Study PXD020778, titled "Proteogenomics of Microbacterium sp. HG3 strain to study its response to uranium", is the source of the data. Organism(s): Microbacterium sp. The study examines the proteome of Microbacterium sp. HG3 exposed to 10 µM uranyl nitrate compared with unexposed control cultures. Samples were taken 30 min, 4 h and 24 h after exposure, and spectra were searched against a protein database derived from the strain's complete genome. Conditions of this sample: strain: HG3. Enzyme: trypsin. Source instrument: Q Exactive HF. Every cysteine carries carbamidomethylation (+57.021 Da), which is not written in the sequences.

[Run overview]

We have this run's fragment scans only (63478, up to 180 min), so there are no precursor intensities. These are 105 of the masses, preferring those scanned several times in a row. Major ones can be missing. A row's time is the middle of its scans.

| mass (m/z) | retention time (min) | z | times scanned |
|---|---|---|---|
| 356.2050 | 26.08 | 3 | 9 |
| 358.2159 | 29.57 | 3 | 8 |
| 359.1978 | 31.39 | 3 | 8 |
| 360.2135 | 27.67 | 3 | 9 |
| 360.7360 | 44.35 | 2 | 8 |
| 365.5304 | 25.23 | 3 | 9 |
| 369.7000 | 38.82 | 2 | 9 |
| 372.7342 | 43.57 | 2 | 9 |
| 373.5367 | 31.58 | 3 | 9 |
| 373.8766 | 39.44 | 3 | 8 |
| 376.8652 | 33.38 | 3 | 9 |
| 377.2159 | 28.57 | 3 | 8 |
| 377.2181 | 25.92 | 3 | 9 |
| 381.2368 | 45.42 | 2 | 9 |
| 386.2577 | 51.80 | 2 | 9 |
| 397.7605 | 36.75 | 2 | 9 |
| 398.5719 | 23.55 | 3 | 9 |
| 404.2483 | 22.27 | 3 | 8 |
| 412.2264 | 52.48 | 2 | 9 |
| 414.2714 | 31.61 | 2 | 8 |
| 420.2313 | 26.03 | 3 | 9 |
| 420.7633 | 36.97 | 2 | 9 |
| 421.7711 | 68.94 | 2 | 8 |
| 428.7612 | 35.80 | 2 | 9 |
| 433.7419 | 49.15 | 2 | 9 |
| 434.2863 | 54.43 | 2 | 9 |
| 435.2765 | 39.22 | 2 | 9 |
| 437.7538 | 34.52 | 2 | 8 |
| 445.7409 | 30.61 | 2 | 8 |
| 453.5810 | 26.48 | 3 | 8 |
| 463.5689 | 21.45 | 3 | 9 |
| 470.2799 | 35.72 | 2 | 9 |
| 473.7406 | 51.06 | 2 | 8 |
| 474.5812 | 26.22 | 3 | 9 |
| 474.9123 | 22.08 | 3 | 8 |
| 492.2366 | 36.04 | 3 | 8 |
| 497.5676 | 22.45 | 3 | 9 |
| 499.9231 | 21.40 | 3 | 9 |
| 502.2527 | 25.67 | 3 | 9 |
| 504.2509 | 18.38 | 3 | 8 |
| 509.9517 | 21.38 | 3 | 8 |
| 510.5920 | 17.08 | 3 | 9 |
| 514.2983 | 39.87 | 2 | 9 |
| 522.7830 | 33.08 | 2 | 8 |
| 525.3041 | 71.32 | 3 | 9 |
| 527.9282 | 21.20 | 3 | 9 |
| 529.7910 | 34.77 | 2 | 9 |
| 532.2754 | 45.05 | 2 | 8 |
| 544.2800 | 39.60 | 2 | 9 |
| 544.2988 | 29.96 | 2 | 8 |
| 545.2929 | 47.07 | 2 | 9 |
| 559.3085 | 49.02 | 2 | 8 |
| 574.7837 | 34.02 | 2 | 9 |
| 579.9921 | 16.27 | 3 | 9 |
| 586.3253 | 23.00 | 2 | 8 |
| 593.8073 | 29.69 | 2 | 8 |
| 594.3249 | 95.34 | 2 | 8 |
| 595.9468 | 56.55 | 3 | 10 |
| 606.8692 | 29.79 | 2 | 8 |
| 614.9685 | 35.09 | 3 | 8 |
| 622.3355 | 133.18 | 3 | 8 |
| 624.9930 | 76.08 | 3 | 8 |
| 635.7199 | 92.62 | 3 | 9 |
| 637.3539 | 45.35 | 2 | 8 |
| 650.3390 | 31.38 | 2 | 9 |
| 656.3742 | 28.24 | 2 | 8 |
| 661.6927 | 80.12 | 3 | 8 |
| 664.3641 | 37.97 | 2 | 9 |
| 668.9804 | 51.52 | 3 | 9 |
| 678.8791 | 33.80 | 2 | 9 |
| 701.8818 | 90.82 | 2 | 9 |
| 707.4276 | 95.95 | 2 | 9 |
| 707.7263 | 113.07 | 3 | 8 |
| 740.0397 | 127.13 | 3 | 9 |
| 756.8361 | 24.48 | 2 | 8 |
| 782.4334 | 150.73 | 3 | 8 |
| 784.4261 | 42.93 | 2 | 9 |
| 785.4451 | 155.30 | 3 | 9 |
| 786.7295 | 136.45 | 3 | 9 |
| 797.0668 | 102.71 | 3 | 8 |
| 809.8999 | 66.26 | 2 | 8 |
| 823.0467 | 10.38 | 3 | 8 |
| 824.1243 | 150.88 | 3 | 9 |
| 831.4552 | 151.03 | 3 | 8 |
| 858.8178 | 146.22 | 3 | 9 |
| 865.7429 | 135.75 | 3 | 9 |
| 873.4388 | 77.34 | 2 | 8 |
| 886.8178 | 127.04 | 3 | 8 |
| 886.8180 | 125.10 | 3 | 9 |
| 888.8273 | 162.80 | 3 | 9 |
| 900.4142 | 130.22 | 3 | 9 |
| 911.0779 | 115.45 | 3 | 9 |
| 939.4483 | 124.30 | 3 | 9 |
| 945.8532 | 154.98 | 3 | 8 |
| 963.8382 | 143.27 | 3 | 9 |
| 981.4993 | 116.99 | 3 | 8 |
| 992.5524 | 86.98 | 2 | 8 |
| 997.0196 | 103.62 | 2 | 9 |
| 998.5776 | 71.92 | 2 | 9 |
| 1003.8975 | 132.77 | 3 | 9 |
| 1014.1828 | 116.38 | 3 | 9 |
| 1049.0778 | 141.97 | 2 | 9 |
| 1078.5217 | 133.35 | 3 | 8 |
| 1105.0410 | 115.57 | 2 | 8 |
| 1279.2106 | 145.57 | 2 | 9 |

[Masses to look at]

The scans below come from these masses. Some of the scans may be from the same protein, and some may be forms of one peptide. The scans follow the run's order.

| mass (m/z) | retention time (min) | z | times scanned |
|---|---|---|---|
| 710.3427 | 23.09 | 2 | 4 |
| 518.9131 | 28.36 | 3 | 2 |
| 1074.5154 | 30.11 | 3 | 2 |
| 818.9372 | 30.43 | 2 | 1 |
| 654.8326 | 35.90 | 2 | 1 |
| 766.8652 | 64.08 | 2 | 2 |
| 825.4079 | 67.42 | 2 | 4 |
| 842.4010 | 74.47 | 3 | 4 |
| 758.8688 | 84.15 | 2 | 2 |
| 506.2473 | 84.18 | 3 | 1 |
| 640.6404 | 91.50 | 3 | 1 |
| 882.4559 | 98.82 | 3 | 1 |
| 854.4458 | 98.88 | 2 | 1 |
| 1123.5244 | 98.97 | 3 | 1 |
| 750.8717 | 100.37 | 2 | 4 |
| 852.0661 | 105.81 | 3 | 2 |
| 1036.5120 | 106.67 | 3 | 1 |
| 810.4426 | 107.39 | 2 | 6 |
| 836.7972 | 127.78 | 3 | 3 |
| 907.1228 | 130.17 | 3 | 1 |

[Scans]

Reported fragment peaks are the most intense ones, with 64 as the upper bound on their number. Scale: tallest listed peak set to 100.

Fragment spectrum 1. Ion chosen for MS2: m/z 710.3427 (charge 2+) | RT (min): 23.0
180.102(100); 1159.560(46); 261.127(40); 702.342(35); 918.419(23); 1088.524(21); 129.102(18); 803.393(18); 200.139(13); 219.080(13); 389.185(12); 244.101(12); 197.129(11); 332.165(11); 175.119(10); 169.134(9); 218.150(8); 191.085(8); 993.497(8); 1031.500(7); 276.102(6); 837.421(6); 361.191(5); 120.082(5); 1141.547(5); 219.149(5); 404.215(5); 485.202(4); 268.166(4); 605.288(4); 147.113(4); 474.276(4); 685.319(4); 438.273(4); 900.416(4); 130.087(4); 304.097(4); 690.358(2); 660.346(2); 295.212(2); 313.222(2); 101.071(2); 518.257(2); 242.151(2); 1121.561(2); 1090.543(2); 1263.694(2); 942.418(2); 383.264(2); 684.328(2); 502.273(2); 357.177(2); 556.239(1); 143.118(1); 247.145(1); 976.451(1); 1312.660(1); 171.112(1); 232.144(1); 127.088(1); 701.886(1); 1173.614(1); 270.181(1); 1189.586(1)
Annotated peaks:
- y1-H2O, 129.102
- y1-NH3, 130.087
- int(GL-CO), 143.118
- y1, 147.113
- int(GL), 171.112
- int(M(+15.99)A-CO), 191.085
- b2-CH4SO, 197.129
- y2-H2O, 200.139
- y2, 218.150
- int(M(+15.99)A), 219.080
- int(AGL), 242.151
- b2, 261.127
- b3-CH4SO, 268.166
- int(M(+15.99)AG), 276.102
- b3, 332.165
- int(AGLD), 357.177
- a4, 361.191
- b4, 389.185
- y4, 404.215
- b5-CH4SO, 438.273
- a5, 474.276
- int(PSNGE), 485.202
- b5, 502.273
- y5, 518.257
- int(PSNGEA), 556.239
- y6, 605.288
- y7-H2O, 684.328
- y7-NH3, 685.319
- y7, 702.342
- y8, 803.393
- y9-H2O, 900.416
- y9, 918.419
- y10, 1031.500
- y11, 1088.524
- y12-H2O, 1141.547
- y12, 1159.560
Possible sequences:
1) IM(+15.99)AGLDTPSNGEAK, 0.99
Source protein: Energy-dependent translational throttle protein EttA (ettA, A0ACD4B1E5, Microbacterium maritypicum)

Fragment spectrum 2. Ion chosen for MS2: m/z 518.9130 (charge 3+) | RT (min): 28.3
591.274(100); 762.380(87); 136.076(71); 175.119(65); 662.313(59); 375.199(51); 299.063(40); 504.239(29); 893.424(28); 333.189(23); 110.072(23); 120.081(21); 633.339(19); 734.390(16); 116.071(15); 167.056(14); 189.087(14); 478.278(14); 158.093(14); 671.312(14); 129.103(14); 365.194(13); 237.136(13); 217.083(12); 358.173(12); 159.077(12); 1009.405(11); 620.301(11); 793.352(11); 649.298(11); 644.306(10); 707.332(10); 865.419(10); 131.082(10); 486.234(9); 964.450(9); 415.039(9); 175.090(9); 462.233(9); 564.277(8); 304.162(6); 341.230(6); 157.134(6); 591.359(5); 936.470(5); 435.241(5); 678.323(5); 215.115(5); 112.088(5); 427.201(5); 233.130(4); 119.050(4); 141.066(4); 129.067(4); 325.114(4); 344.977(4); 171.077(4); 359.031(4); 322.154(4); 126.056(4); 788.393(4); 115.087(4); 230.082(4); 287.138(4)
Annotated peaks:
- Imm-R-NH3, 112.088
- int(AS-CO), 131.082
- Imm-Y, 136.076
- int(AS-H2O), 141.066
- a2, 157.134
- y1-NH3, 158.093
- int(AS), 159.077
- y1, 175.119
- int(SE-CO), 189.087
- int(SE), 217.083
- y2-NH3, 287.138
- y2, 304.162
- b3, 341.230
- y3-NH3, 358.173
- y3, 375.199
- y4-H2O, 486.234
- y4, 504.239
- y5, 591.274
- b5, 633.339
- y6-H2O, 644.306
- y6, 662.313
- a6, 734.390
- b6, 762.380
- y7, 793.352
- b7, 893.424
- b8, 964.450
Possible sequences:
1) LARYEEMASEAER, 0.99
Source protein: Energy-dependent translational throttle protein EttA (ettA, A0ACD4B1E5, Microbacterium maritypicum)
Apparently also in the isolation window: VHQILEGTNEIM(+15.99)R (3+, m/z 519.27): b2 237.136, y2 322.154, b3 365.194, y3 435.241, b4 478.278, b5 591.359, y5 678.323

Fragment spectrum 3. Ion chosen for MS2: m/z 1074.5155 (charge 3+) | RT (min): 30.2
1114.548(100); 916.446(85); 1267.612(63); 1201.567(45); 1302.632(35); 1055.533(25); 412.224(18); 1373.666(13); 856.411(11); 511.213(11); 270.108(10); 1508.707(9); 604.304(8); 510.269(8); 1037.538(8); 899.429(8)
Annotated peaks:
- int(PGD), 270.108
- b4, 412.224
- int(PSGPGD), 511.213
- y5, 604.304
- y8-NH3, 899.429
- y8, 916.446
- b11, 1055.533
- y10, 1114.548
- y11, 1201.567
- b13, 1267.612
- y12, 1302.632
- y13, 1373.666
- b16, 1508.707
Possible sequences:
1) KAPDPVTSATSPDPSGPGDAATSPTPNTNQNTK, 0.90

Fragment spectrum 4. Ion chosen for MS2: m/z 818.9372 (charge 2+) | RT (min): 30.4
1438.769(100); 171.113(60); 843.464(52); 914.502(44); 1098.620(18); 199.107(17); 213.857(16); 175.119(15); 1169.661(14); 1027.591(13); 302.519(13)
Annotated peaks:
- a2, 171.113
- y1, 175.119
- b2, 199.107
- y8, 843.464
- y9, 914.502
- y10, 1027.591
- y11, 1098.620
- y12, 1169.661
- y15, 1438.769
Possible sequences:
1) TPPGDAAIAPLSGGEKR, 0.90
Source protein: Energy-dependent translational throttle protein EttA (ettA, A0ACD4B1E5, Microbacterium maritypicum)

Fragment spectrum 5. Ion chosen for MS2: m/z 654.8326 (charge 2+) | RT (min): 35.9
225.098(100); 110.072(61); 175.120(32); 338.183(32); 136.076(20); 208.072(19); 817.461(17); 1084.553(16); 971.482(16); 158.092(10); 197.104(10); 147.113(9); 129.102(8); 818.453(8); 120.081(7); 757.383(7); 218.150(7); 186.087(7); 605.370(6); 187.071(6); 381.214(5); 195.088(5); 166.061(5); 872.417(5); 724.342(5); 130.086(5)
Annotated peaks:
- Imm-H, 110.072
- Imm-F, 120.081
- y1-H2O, 129.102
- y1-NH3, 130.086
- Imm-Y, 136.076
- y1, 147.113
- a2, 197.104
- y2, 218.150
- b2, 225.098
- b3, 338.183
- y3, 381.214
- y7, 757.383
- y8, 872.417
- y9, 971.482
Possible sequences:
1) SHLVDGTFAYAK, 0.99
Source protein: Extracellular solute-binding protein (F6W70_10830, A0AAD3X0B9, Microbacterium maritypicum)

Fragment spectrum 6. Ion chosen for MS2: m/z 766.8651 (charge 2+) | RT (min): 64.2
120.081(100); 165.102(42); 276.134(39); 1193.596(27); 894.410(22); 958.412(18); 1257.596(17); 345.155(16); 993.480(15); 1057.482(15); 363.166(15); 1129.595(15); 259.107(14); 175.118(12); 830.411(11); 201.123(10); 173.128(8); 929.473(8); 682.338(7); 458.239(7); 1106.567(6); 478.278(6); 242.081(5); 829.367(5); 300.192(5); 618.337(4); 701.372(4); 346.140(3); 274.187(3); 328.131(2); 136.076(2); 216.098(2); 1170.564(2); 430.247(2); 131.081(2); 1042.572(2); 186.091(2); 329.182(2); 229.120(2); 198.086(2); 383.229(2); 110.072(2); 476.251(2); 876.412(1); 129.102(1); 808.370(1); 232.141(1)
Annotated peaks:
- Imm-F, 120.081
- int(SL-CO), 173.128
- y1, 175.118
- int(QS-H2O), 198.086
- int(SL), 201.123
- int(QS), 216.098
- int(VE), 229.120
- b2-NH3, 259.107
- y2, 274.187
- b2, 276.134
- int(SLV), 300.192
- int(QSL), 329.182
- b3-H2O, 345.155
- b3-NH3, 346.140
- b3, 363.166
- b4-H2O, 458.239
- b4, 476.251
- y4, 478.278
- y6-CH4SO, 618.337
- y6, 682.338
- y7, 829.367
- y8-CH4SO, 894.410
- y8, 958.412
- y9-CH4SO, 993.480
- y9, 1057.482
- y10-CH4SO, 1106.567
- y10, 1170.564
- y11-CH4SO, 1193.596
- y11, 1257.596
Possible sequences:
1) FQSLVEM(+15.99)GM(+15.99)GFVR, 0.99

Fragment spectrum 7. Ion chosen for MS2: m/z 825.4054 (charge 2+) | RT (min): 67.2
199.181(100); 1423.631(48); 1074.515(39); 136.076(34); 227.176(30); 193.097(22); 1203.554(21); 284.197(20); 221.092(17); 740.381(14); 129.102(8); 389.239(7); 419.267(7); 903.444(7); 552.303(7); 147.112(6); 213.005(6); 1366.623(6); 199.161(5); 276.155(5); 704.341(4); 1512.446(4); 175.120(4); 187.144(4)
Annotated peaks:
- y1-H2O, 129.102
- Imm-Y, 136.076
- y1, 147.112
- int(GY-CO), 193.097
- a2, 199.181
- int(GY), 221.092
- b2, 227.176
- y2, 276.155
- b3, 284.197
- y3, 389.239
- y4, 552.303
- y6, 740.381
- y7, 903.444
- y9, 1074.515
- y10, 1203.554
- y11, 1366.623
- y12, 1423.631
Possible sequences:
1) LIGYEGNYSTYLEK, 0.99
Source protein: Energy-dependent translational throttle protein EttA (ettA, A0ACD4B1E5, Microbacterium maritypicum)

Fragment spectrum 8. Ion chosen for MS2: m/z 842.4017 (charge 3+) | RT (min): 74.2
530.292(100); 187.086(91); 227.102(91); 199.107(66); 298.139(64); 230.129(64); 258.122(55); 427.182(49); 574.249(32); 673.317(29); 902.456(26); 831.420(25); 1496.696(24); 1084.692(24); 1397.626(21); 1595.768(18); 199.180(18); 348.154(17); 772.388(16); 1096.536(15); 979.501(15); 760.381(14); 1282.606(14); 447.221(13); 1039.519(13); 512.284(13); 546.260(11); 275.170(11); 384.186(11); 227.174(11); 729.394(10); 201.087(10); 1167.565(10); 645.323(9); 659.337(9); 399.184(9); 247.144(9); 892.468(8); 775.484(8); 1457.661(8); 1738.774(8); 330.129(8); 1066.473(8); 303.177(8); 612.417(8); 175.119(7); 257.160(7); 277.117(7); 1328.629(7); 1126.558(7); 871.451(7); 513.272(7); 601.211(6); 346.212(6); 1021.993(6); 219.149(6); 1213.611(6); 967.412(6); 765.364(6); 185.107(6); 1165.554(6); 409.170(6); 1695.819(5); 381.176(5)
Annotated peaks:
- a2, 230.129
- y2-H2O, 257.160
- b2, 258.122
- y2, 275.170
- int(PEA), 298.139
- int(EAE), 330.129
- int(FVV), 346.212
- int(AEF), 348.154
- int(PGTQ), 384.186
- int(ATEP), 399.184
- int(PEAE), 427.182
- int(AEFV), 447.221
- y5-H2O, 512.284
- y5-NH3, 513.272
- y5, 530.292
- int(PEAEF), 574.249
- y6, 659.337
- int(PEAEFV), 673.317
- y7, 760.381
- y8, 831.420
- y9, 902.456
- y10, 1039.519
- b21-H2O^2+, 1066.473
- y11, 1096.536
- y12, 1167.565
- y13, 1282.606
- y14, 1397.626
- y15, 1496.696
- y16, 1595.768
Possible sequences:
1) AWPEAEFVVVDDAGHAATEPGTQK, 0.99
Apparently also in the isolation window: LLEDSFSYANQLGAR (2+, m/z 842.42): y1 175.119, b2 227.174, y3 303.177, y7 729.394, y8 892.468, y10 1126.558, y12 1328.629, y13 1457.661

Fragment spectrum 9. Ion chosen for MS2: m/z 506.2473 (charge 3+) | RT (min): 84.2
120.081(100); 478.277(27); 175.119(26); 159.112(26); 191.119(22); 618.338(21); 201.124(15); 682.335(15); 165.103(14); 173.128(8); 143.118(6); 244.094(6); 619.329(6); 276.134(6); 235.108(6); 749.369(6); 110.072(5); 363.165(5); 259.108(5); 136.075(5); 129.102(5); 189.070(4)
Relative to scan 6, this peptide measures about 16.00 Da lighter. The peaks in common include scan 6's b2, b3, y1, y4 and y6.
Annotated peaks:
- Imm-F, 120.081
- int(SL-CO), 173.128
- y1, 175.119
- int(MG), 189.070
- int(SL), 201.124
- b2-NH3, 259.108
- b2, 276.134
- b3, 363.165
- y4, 478.277
- y6-CH4SO, 618.338
- y6, 682.335
Possible sequences:
1) FQSLVEMGM(+15.99)GFVR, 0.90

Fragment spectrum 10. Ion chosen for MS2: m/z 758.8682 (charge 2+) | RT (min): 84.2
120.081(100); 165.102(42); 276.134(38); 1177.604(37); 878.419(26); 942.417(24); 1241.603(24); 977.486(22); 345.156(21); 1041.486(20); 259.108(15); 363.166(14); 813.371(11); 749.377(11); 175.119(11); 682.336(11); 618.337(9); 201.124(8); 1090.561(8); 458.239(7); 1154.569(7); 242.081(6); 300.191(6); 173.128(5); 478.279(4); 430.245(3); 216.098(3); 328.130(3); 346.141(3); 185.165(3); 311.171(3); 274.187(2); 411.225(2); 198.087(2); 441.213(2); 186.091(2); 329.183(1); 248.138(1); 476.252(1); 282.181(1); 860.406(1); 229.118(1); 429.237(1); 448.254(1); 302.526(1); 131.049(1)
Same neutral mass as scan 9, in a different charge state and at about the same time. Shared peaks include scan 9's b2, b3, y1, y4 and y6.
Annotated peaks:
- Imm-F, 120.081
- int(SL-CO), 173.128
- y1, 175.119
- int(QS-H2O), 198.087
- int(SL), 201.124
- int(QS), 216.098
- int(VE), 229.118
- a2, 248.138
- b2-NH3, 259.108
- y2, 274.187
- b2, 276.134
- int(SLV-H2O), 282.181
- int(SLV), 300.191
- int(QSL-H2O), 311.171
- int(QSL), 329.183
- b3-H2O, 345.156
- b3-NH3, 346.141
- b3, 363.166
- int(SLVE), 429.237
- a4, 448.254
- b4-H2O, 458.239
- b4, 476.252
- y4, 478.279
- y6-CH4SO, 618.337
- y6, 682.336
- y7-CH4SO, 749.377
- y7, 813.371
- y8-CH4SO, 878.419
- y8, 942.417
- y9-CH4SO, 977.486
- y9, 1041.486
- y10, 1154.569
- y11-CH4SO, 1177.604
- y11, 1241.603
Possible sequences:
1) FQSLVEMGM(+15.99)GFVR, 0.95

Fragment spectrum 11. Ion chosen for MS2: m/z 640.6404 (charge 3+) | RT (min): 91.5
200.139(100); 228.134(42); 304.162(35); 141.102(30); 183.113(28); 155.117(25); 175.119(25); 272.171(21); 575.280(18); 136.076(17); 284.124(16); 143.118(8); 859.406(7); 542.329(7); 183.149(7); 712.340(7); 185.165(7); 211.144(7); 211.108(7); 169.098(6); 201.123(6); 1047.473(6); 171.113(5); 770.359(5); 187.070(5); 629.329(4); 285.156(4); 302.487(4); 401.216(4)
Annotated peaks:
- y1, 175.119
- a2, 183.149
- b2, 211.144
- int(PAD), 284.124
- y2, 304.162
- y5, 575.280
- y6, 712.340
- y7, 859.406
- y9, 1047.473
Possible sequences:
1) LPADLDFTGMFHGVDER, 0.90
Source protein: M20/M25/M40 family metallo-hydrolase (NMQ05_09200, A0ACD4BAY0, Microbacterium maritypicum)

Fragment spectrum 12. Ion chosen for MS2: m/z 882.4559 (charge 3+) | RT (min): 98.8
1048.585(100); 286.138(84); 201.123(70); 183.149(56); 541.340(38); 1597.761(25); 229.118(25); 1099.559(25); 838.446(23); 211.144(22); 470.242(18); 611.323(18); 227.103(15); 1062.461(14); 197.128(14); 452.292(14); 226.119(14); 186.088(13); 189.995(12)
Annotated peaks:
- int(PI-CO), 183.149
- a2, 201.123
- int(PI), 211.144
- b2, 229.118
- b3, 286.138
- y5, 611.323
- y7, 838.446
- y9, 1048.585
- b14, 1597.761
Possible sequences:
1) DLGLWNDEQRDALAPIVQAIHDR, 0.60

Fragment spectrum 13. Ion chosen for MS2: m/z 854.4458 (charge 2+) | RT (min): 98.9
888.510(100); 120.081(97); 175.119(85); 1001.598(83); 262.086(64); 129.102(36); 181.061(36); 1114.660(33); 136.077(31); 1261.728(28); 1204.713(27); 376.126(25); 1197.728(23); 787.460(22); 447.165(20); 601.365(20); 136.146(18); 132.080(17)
Annotated peaks:
- y1, 175.119
- b2, 262.086
- b3, 376.126
- b4, 447.165
- y5, 601.365
- y7, 787.460
- y8, 888.510
- y9, 1001.598
- y11, 1261.728
Possible sequences:
1) NM(+15.99)NAM(+15.99)ILTSVAEILR, 0.99
Source protein: M20/M25/M40 family metallo-hydrolase (NMQ05_09200, A0ACD4BAY0, Microbacterium maritypicum)

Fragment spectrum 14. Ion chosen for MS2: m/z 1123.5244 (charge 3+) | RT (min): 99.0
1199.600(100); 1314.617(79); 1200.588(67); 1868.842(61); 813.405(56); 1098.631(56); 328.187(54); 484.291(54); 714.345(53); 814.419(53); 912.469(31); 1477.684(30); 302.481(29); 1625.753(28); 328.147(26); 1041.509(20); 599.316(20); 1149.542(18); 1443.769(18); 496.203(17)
Annotated peaks:
- b3, 328.187
- y4, 484.291
- y5, 599.316
- y6, 714.345
- b8, 813.405
- y8, 912.469
- y9, 1041.509
- y11, 1199.600
- y12, 1314.617
- y13, 1477.684
Possible sequences:
1) IVDPETASAQAASM(+15.99)LGADFYDGTEVVDDHTVK, 0.90

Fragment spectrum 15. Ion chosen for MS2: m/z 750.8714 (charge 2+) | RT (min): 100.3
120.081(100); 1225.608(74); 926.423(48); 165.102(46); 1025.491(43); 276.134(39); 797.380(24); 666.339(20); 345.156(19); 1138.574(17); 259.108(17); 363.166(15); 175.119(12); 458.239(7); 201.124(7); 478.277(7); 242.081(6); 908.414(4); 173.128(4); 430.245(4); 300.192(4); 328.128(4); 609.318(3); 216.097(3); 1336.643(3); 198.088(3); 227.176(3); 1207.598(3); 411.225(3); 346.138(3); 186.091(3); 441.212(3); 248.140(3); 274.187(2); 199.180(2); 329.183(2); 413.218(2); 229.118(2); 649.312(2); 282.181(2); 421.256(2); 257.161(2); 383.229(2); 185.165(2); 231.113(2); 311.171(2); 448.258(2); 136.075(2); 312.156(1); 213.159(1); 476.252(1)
Compared with scan 9, the neutral mass is about 15.99 Da lighter. The peaks in common include that scan's b2, b3, y1 and y4. Moved by the same mass: that scan's y6 to 666.339.
Annotated peaks:
- Imm-F, 120.081
- int(SL-CO), 173.128
- y1, 175.119
- int(LV-CO), 185.165
- int(QS-H2O), 198.088
- int(SL), 201.124
- int(LV), 213.159
- int(QS), 216.097
- int(VE), 229.118
- a2, 248.140
- y2-NH3, 257.161
- b2-NH3, 259.108
- y2, 274.187
- b2, 276.134
- int(SLV-H2O), 282.181
- int(SLV), 300.192
- int(QSL-H2O), 311.171
- int(QSL), 329.183
- b3-H2O, 345.156
- b3-NH3, 346.138
- b3, 363.166
- y3, 421.256
- a4, 448.258
- b4-H2O, 458.239
- b4, 476.252
- y4, 478.277
- y5, 609.318
- y6-NH3, 649.312
- y6, 666.339
- y7, 797.380
- y8-H2O, 908.414
- y8, 926.423
- y9, 1025.491
- y10, 1138.574
- y11-H2O, 1207.598
- y11, 1225.608
- y12-NH3, 1336.643
Possible sequences:
1) FQSLVEMGMGFVR, 0.99

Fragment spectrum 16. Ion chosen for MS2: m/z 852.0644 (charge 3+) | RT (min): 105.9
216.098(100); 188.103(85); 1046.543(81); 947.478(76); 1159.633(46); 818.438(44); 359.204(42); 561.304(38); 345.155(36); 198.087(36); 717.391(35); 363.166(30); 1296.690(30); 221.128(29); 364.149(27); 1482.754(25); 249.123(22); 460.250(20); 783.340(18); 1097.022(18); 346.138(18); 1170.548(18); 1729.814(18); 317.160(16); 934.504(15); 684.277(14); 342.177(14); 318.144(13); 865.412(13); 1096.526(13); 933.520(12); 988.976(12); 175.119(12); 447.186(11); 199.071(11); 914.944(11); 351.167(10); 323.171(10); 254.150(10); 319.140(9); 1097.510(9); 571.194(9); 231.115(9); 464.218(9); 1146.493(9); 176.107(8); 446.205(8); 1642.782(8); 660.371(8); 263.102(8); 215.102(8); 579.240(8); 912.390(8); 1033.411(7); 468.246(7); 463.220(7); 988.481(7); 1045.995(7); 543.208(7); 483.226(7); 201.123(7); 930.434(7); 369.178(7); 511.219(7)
Annotated peaks:
- y1, 175.119
- a2, 188.103
- b2-H2O, 198.087
- b2-NH3, 199.071
- int(VT), 201.123
- b2, 216.098
- int(TF-CO), 221.128
- int(TF-H2O), 231.115
- int(TF), 249.123
- int(DF), 263.102
- y3-NH3, 342.177
- b3-H2O, 345.155
- b3-NH3, 346.138
- y3, 359.204
- b3, 363.166
- int(FTD), 364.149
- b4-H2O, 446.205
- b4-NH3, 447.186
- y4, 460.250
- int(TDFV), 463.220
- b4, 464.218
- int(FTDF), 511.219
- y5, 561.304
- b5, 579.240
- y6, 660.371
- y7, 717.391
- y8, 818.438
- y16^2+, 865.412
- y17^2+, 914.944
- y9, 947.478
- y18^2+, 988.481
- y18^2+ M+1, 988.976
- y19^2+, 1045.995
- y10, 1046.543
- y20^2+, 1096.526
- y20^2+ M+1, 1097.022
- y11, 1159.633
- y12, 1296.690
- y14, 1482.754
- y15, 1642.782
- y16, 1729.814
Possible sequences:
1) NTFTDFVSCGEHLVETGVTTPSR, 0.99

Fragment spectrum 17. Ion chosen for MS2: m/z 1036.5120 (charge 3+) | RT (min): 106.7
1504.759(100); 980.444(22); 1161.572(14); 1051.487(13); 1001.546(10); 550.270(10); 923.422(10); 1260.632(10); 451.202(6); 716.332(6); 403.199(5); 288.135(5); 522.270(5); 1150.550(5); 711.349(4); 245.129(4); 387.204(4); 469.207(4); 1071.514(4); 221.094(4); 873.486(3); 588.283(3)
Annotated peaks:
- y2-NH3, 245.129
- int(PSFQGA), 588.283
- y7, 711.349
- b6, 716.332
- y9, 923.422
- y10, 980.444
- y11, 1051.487
- b9, 1071.514
- y12, 1150.550
Possible sequences:
1) QDPEFVLNQPSFQGASVLVAGPDFGTGSSR, 0.60
Apparently also in the isolation window: YGFTVPFVCGATNLGEALR (2+, m/z 1036.52): b2 221.094, b4 469.207, y8 873.486, y10 1001.546, y11 1161.572, y14 1504.759

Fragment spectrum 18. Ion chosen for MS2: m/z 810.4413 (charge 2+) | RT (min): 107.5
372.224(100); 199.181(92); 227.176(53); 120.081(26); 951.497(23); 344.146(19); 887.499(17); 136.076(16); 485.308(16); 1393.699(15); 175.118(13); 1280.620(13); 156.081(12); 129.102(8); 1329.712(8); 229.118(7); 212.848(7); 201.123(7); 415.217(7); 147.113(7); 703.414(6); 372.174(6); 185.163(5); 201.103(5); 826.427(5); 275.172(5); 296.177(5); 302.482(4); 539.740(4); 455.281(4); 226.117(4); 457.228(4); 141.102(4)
Annotated peaks:
- Imm-F, 120.081
- y1-H2O, 129.102
- y1, 147.113
- a2, 199.181
- y2-NH3, 201.123
- int(PGA), 226.117
- b2, 227.176
- int(LD), 229.118
- y3, 275.172
- int(LDD), 344.146
- y4, 372.224
- int(ILDD), 457.228
- y5, 485.308
- y7, 703.414
- y9-CH4SO, 887.499
- y9, 951.497
- y12, 1280.620
- y13-CH4SO, 1329.712
- y13, 1393.699
Possible sequences:
1) LILDDVTM(+15.99)AFLPGAK, 0.95
Source protein: Energy-dependent translational throttle protein EttA (ettA, A0ACD4B1E5, Microbacterium maritypicum)

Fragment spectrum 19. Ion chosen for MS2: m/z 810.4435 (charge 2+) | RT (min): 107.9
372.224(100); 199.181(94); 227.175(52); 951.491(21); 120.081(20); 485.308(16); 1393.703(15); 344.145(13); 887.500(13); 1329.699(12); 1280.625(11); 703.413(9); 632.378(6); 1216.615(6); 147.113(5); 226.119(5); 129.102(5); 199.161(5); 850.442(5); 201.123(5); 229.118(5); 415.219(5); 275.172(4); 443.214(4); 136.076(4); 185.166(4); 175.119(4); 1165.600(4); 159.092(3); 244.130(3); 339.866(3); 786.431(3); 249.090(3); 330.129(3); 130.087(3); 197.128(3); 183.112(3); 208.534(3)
The same precursor as scan 18 and at about the same time. Shared peaks include scan 18's y1, y3, y4, y5, y7, y9, y12 and y13.
Annotated peaks:
- Imm-F, 120.081
- y1-H2O, 129.102
- y1-NH3, 130.087
- y1, 147.113
- a2, 199.181
- y2-NH3, 201.123
- int(PGA), 226.119
- b2, 227.175
- int(LD), 229.118
- int(TM(+15.99)), 249.090
- y3, 275.172
- int(DDV), 330.129
- int(LDD), 344.145
- y4, 372.224
- int(LDDV), 443.214
- y5, 485.308
- y6, 632.378
- y7, 703.413
- y8, 850.442
- y9-CH4SO, 887.500
- y9, 951.491
- y11, 1165.600
- y12-CH4SO, 1216.615
- y12, 1280.625
- y13-CH4SO, 1329.699
- y13, 1393.703
Possible sequences:
1) LILDDVTM(+15.99)AFLPGAK, 0.95
Source protein: Energy-dependent translational throttle protein EttA (ettA, A0ACD4B1E5, Microbacterium maritypicum)

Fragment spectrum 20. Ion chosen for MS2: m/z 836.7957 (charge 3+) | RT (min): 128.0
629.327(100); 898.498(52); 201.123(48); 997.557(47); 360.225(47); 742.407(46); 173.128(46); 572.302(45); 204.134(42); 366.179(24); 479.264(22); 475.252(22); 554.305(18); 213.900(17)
Annotated peaks:
- a2, 173.128
- b2, 201.123
- y2, 204.134
- y4, 360.225
- int(PPNG), 366.179
- y5, 475.252
- int(PPNGI), 479.264
- y6, 572.302
- y7, 629.327
- y8, 742.407
- y10, 898.498
- y11, 997.557
Possible sequences:
1) SLIDGLSFSLPPNGIVGVIGPN(+0.98)GVGK, 0.90
Source protein: Energy-dependent translational throttle protein EttA (ettA, A0ACD4B1E5, Microbacterium maritypicum)

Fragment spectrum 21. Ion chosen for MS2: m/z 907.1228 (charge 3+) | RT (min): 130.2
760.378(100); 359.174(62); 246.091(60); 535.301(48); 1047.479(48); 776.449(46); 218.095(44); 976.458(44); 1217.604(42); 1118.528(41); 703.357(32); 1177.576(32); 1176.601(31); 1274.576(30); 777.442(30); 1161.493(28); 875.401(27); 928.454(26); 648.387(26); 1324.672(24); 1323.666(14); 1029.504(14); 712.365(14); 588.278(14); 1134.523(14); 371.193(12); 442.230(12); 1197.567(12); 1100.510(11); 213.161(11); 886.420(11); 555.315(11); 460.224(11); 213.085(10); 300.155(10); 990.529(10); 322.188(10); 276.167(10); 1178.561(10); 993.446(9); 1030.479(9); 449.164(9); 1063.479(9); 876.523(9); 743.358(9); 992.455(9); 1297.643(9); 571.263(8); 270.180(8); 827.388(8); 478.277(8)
Annotated peaks: no ion series assigned
Possible sequences: none found
Part of the spectrum fits: NMITGAAQM(+15.99)DGAILVVAATDGPMAQTR (3+, m/z 907.12): b2 246.091, y2 276.167, b3 359.174, b4 460.224, b6 588.278, y6 703.357, y7 760.378, y8 875.401, y9 976.458, y11 1118.528

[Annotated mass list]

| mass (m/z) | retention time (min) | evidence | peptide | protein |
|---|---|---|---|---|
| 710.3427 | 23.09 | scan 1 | IM(+15.99)AGLDTPSNGEAK | ettA |
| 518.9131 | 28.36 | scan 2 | LARYEEMASEAER | ettA |
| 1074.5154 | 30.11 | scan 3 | KAPDPVTSATSPDPSGPGDAATSPTPNTNQNTK | - |
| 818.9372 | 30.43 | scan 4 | TPPGDAAIAPLSGGEKR | ettA |
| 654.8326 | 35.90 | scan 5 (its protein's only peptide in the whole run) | SHLVDGTFAYAK | Extracellular solute-binding protein (A0AAD3X0B9) (rests on one peptide) |
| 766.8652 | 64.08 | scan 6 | FQSLVEM(+15.99)GM(+15.99)GFVR | - |
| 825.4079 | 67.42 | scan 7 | LIGYEGNYSTYLEK | ettA |
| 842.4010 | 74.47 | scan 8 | AWPEAEFVVVDDAGHAATEPGTQK | - |
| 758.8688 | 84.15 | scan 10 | FQSLVEMGM(+15.99)GFVR | - |
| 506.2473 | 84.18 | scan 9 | FQSLVEMGM(+15.99)GFVR | - |
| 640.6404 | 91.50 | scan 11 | LPADLDFTGMFHGVDER | M20/M25/M40 family metallo-hydrolase (A0ACD4BAY0) |
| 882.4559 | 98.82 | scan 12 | DLGLWNDEQRDALAPIVQAIHDR (uncertain) | - |
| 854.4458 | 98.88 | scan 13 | NM(+15.99)NAM(+15.99)ILTSVAEILR | M20/M25/M40 family metallo-hydrolase (A0ACD4BAY0) |
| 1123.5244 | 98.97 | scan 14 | IVDPETASAQAASM(+15.99)LGADFYDGTEVVDDHTVK | - |
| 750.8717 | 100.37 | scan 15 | FQSLVEMGMGFVR | - |
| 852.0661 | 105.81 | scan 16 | NTFTDFVSCGEHLVETGVTTPSR | - |
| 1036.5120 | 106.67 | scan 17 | QDPEFVLNQPSFQGASVLVAGPDFGTGSSR (uncertain) | - |
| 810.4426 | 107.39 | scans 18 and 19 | LILDDVTM(+15.99)AFLPGAK | ettA |
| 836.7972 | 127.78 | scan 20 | SLIDGLSFSLPPNGIVGVIGPN(+0.98)GVGK | ettA |
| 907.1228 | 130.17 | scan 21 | unassigned | - |

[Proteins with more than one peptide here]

- Scans 1, 2, 4, 7, 18, 19 and 20: 6 peptides of Energy-dependent translational throttle protein EttA (ettA, A0ACD4B1E5, Microbacterium maritypicum). These scans cover residues 19-33, 50-63, 151-167, 235-248, 289-301 and 336-361 of its 559 residues.
- Scans 11 and 13: 2 peptides of M20/M25/M40 family metallo-hydrolase (NMQ05_09200, A0ACD4BAY0, Microbacterium maritypicum). These scans cover residues 116-130 and 395-411 of its 431 residues.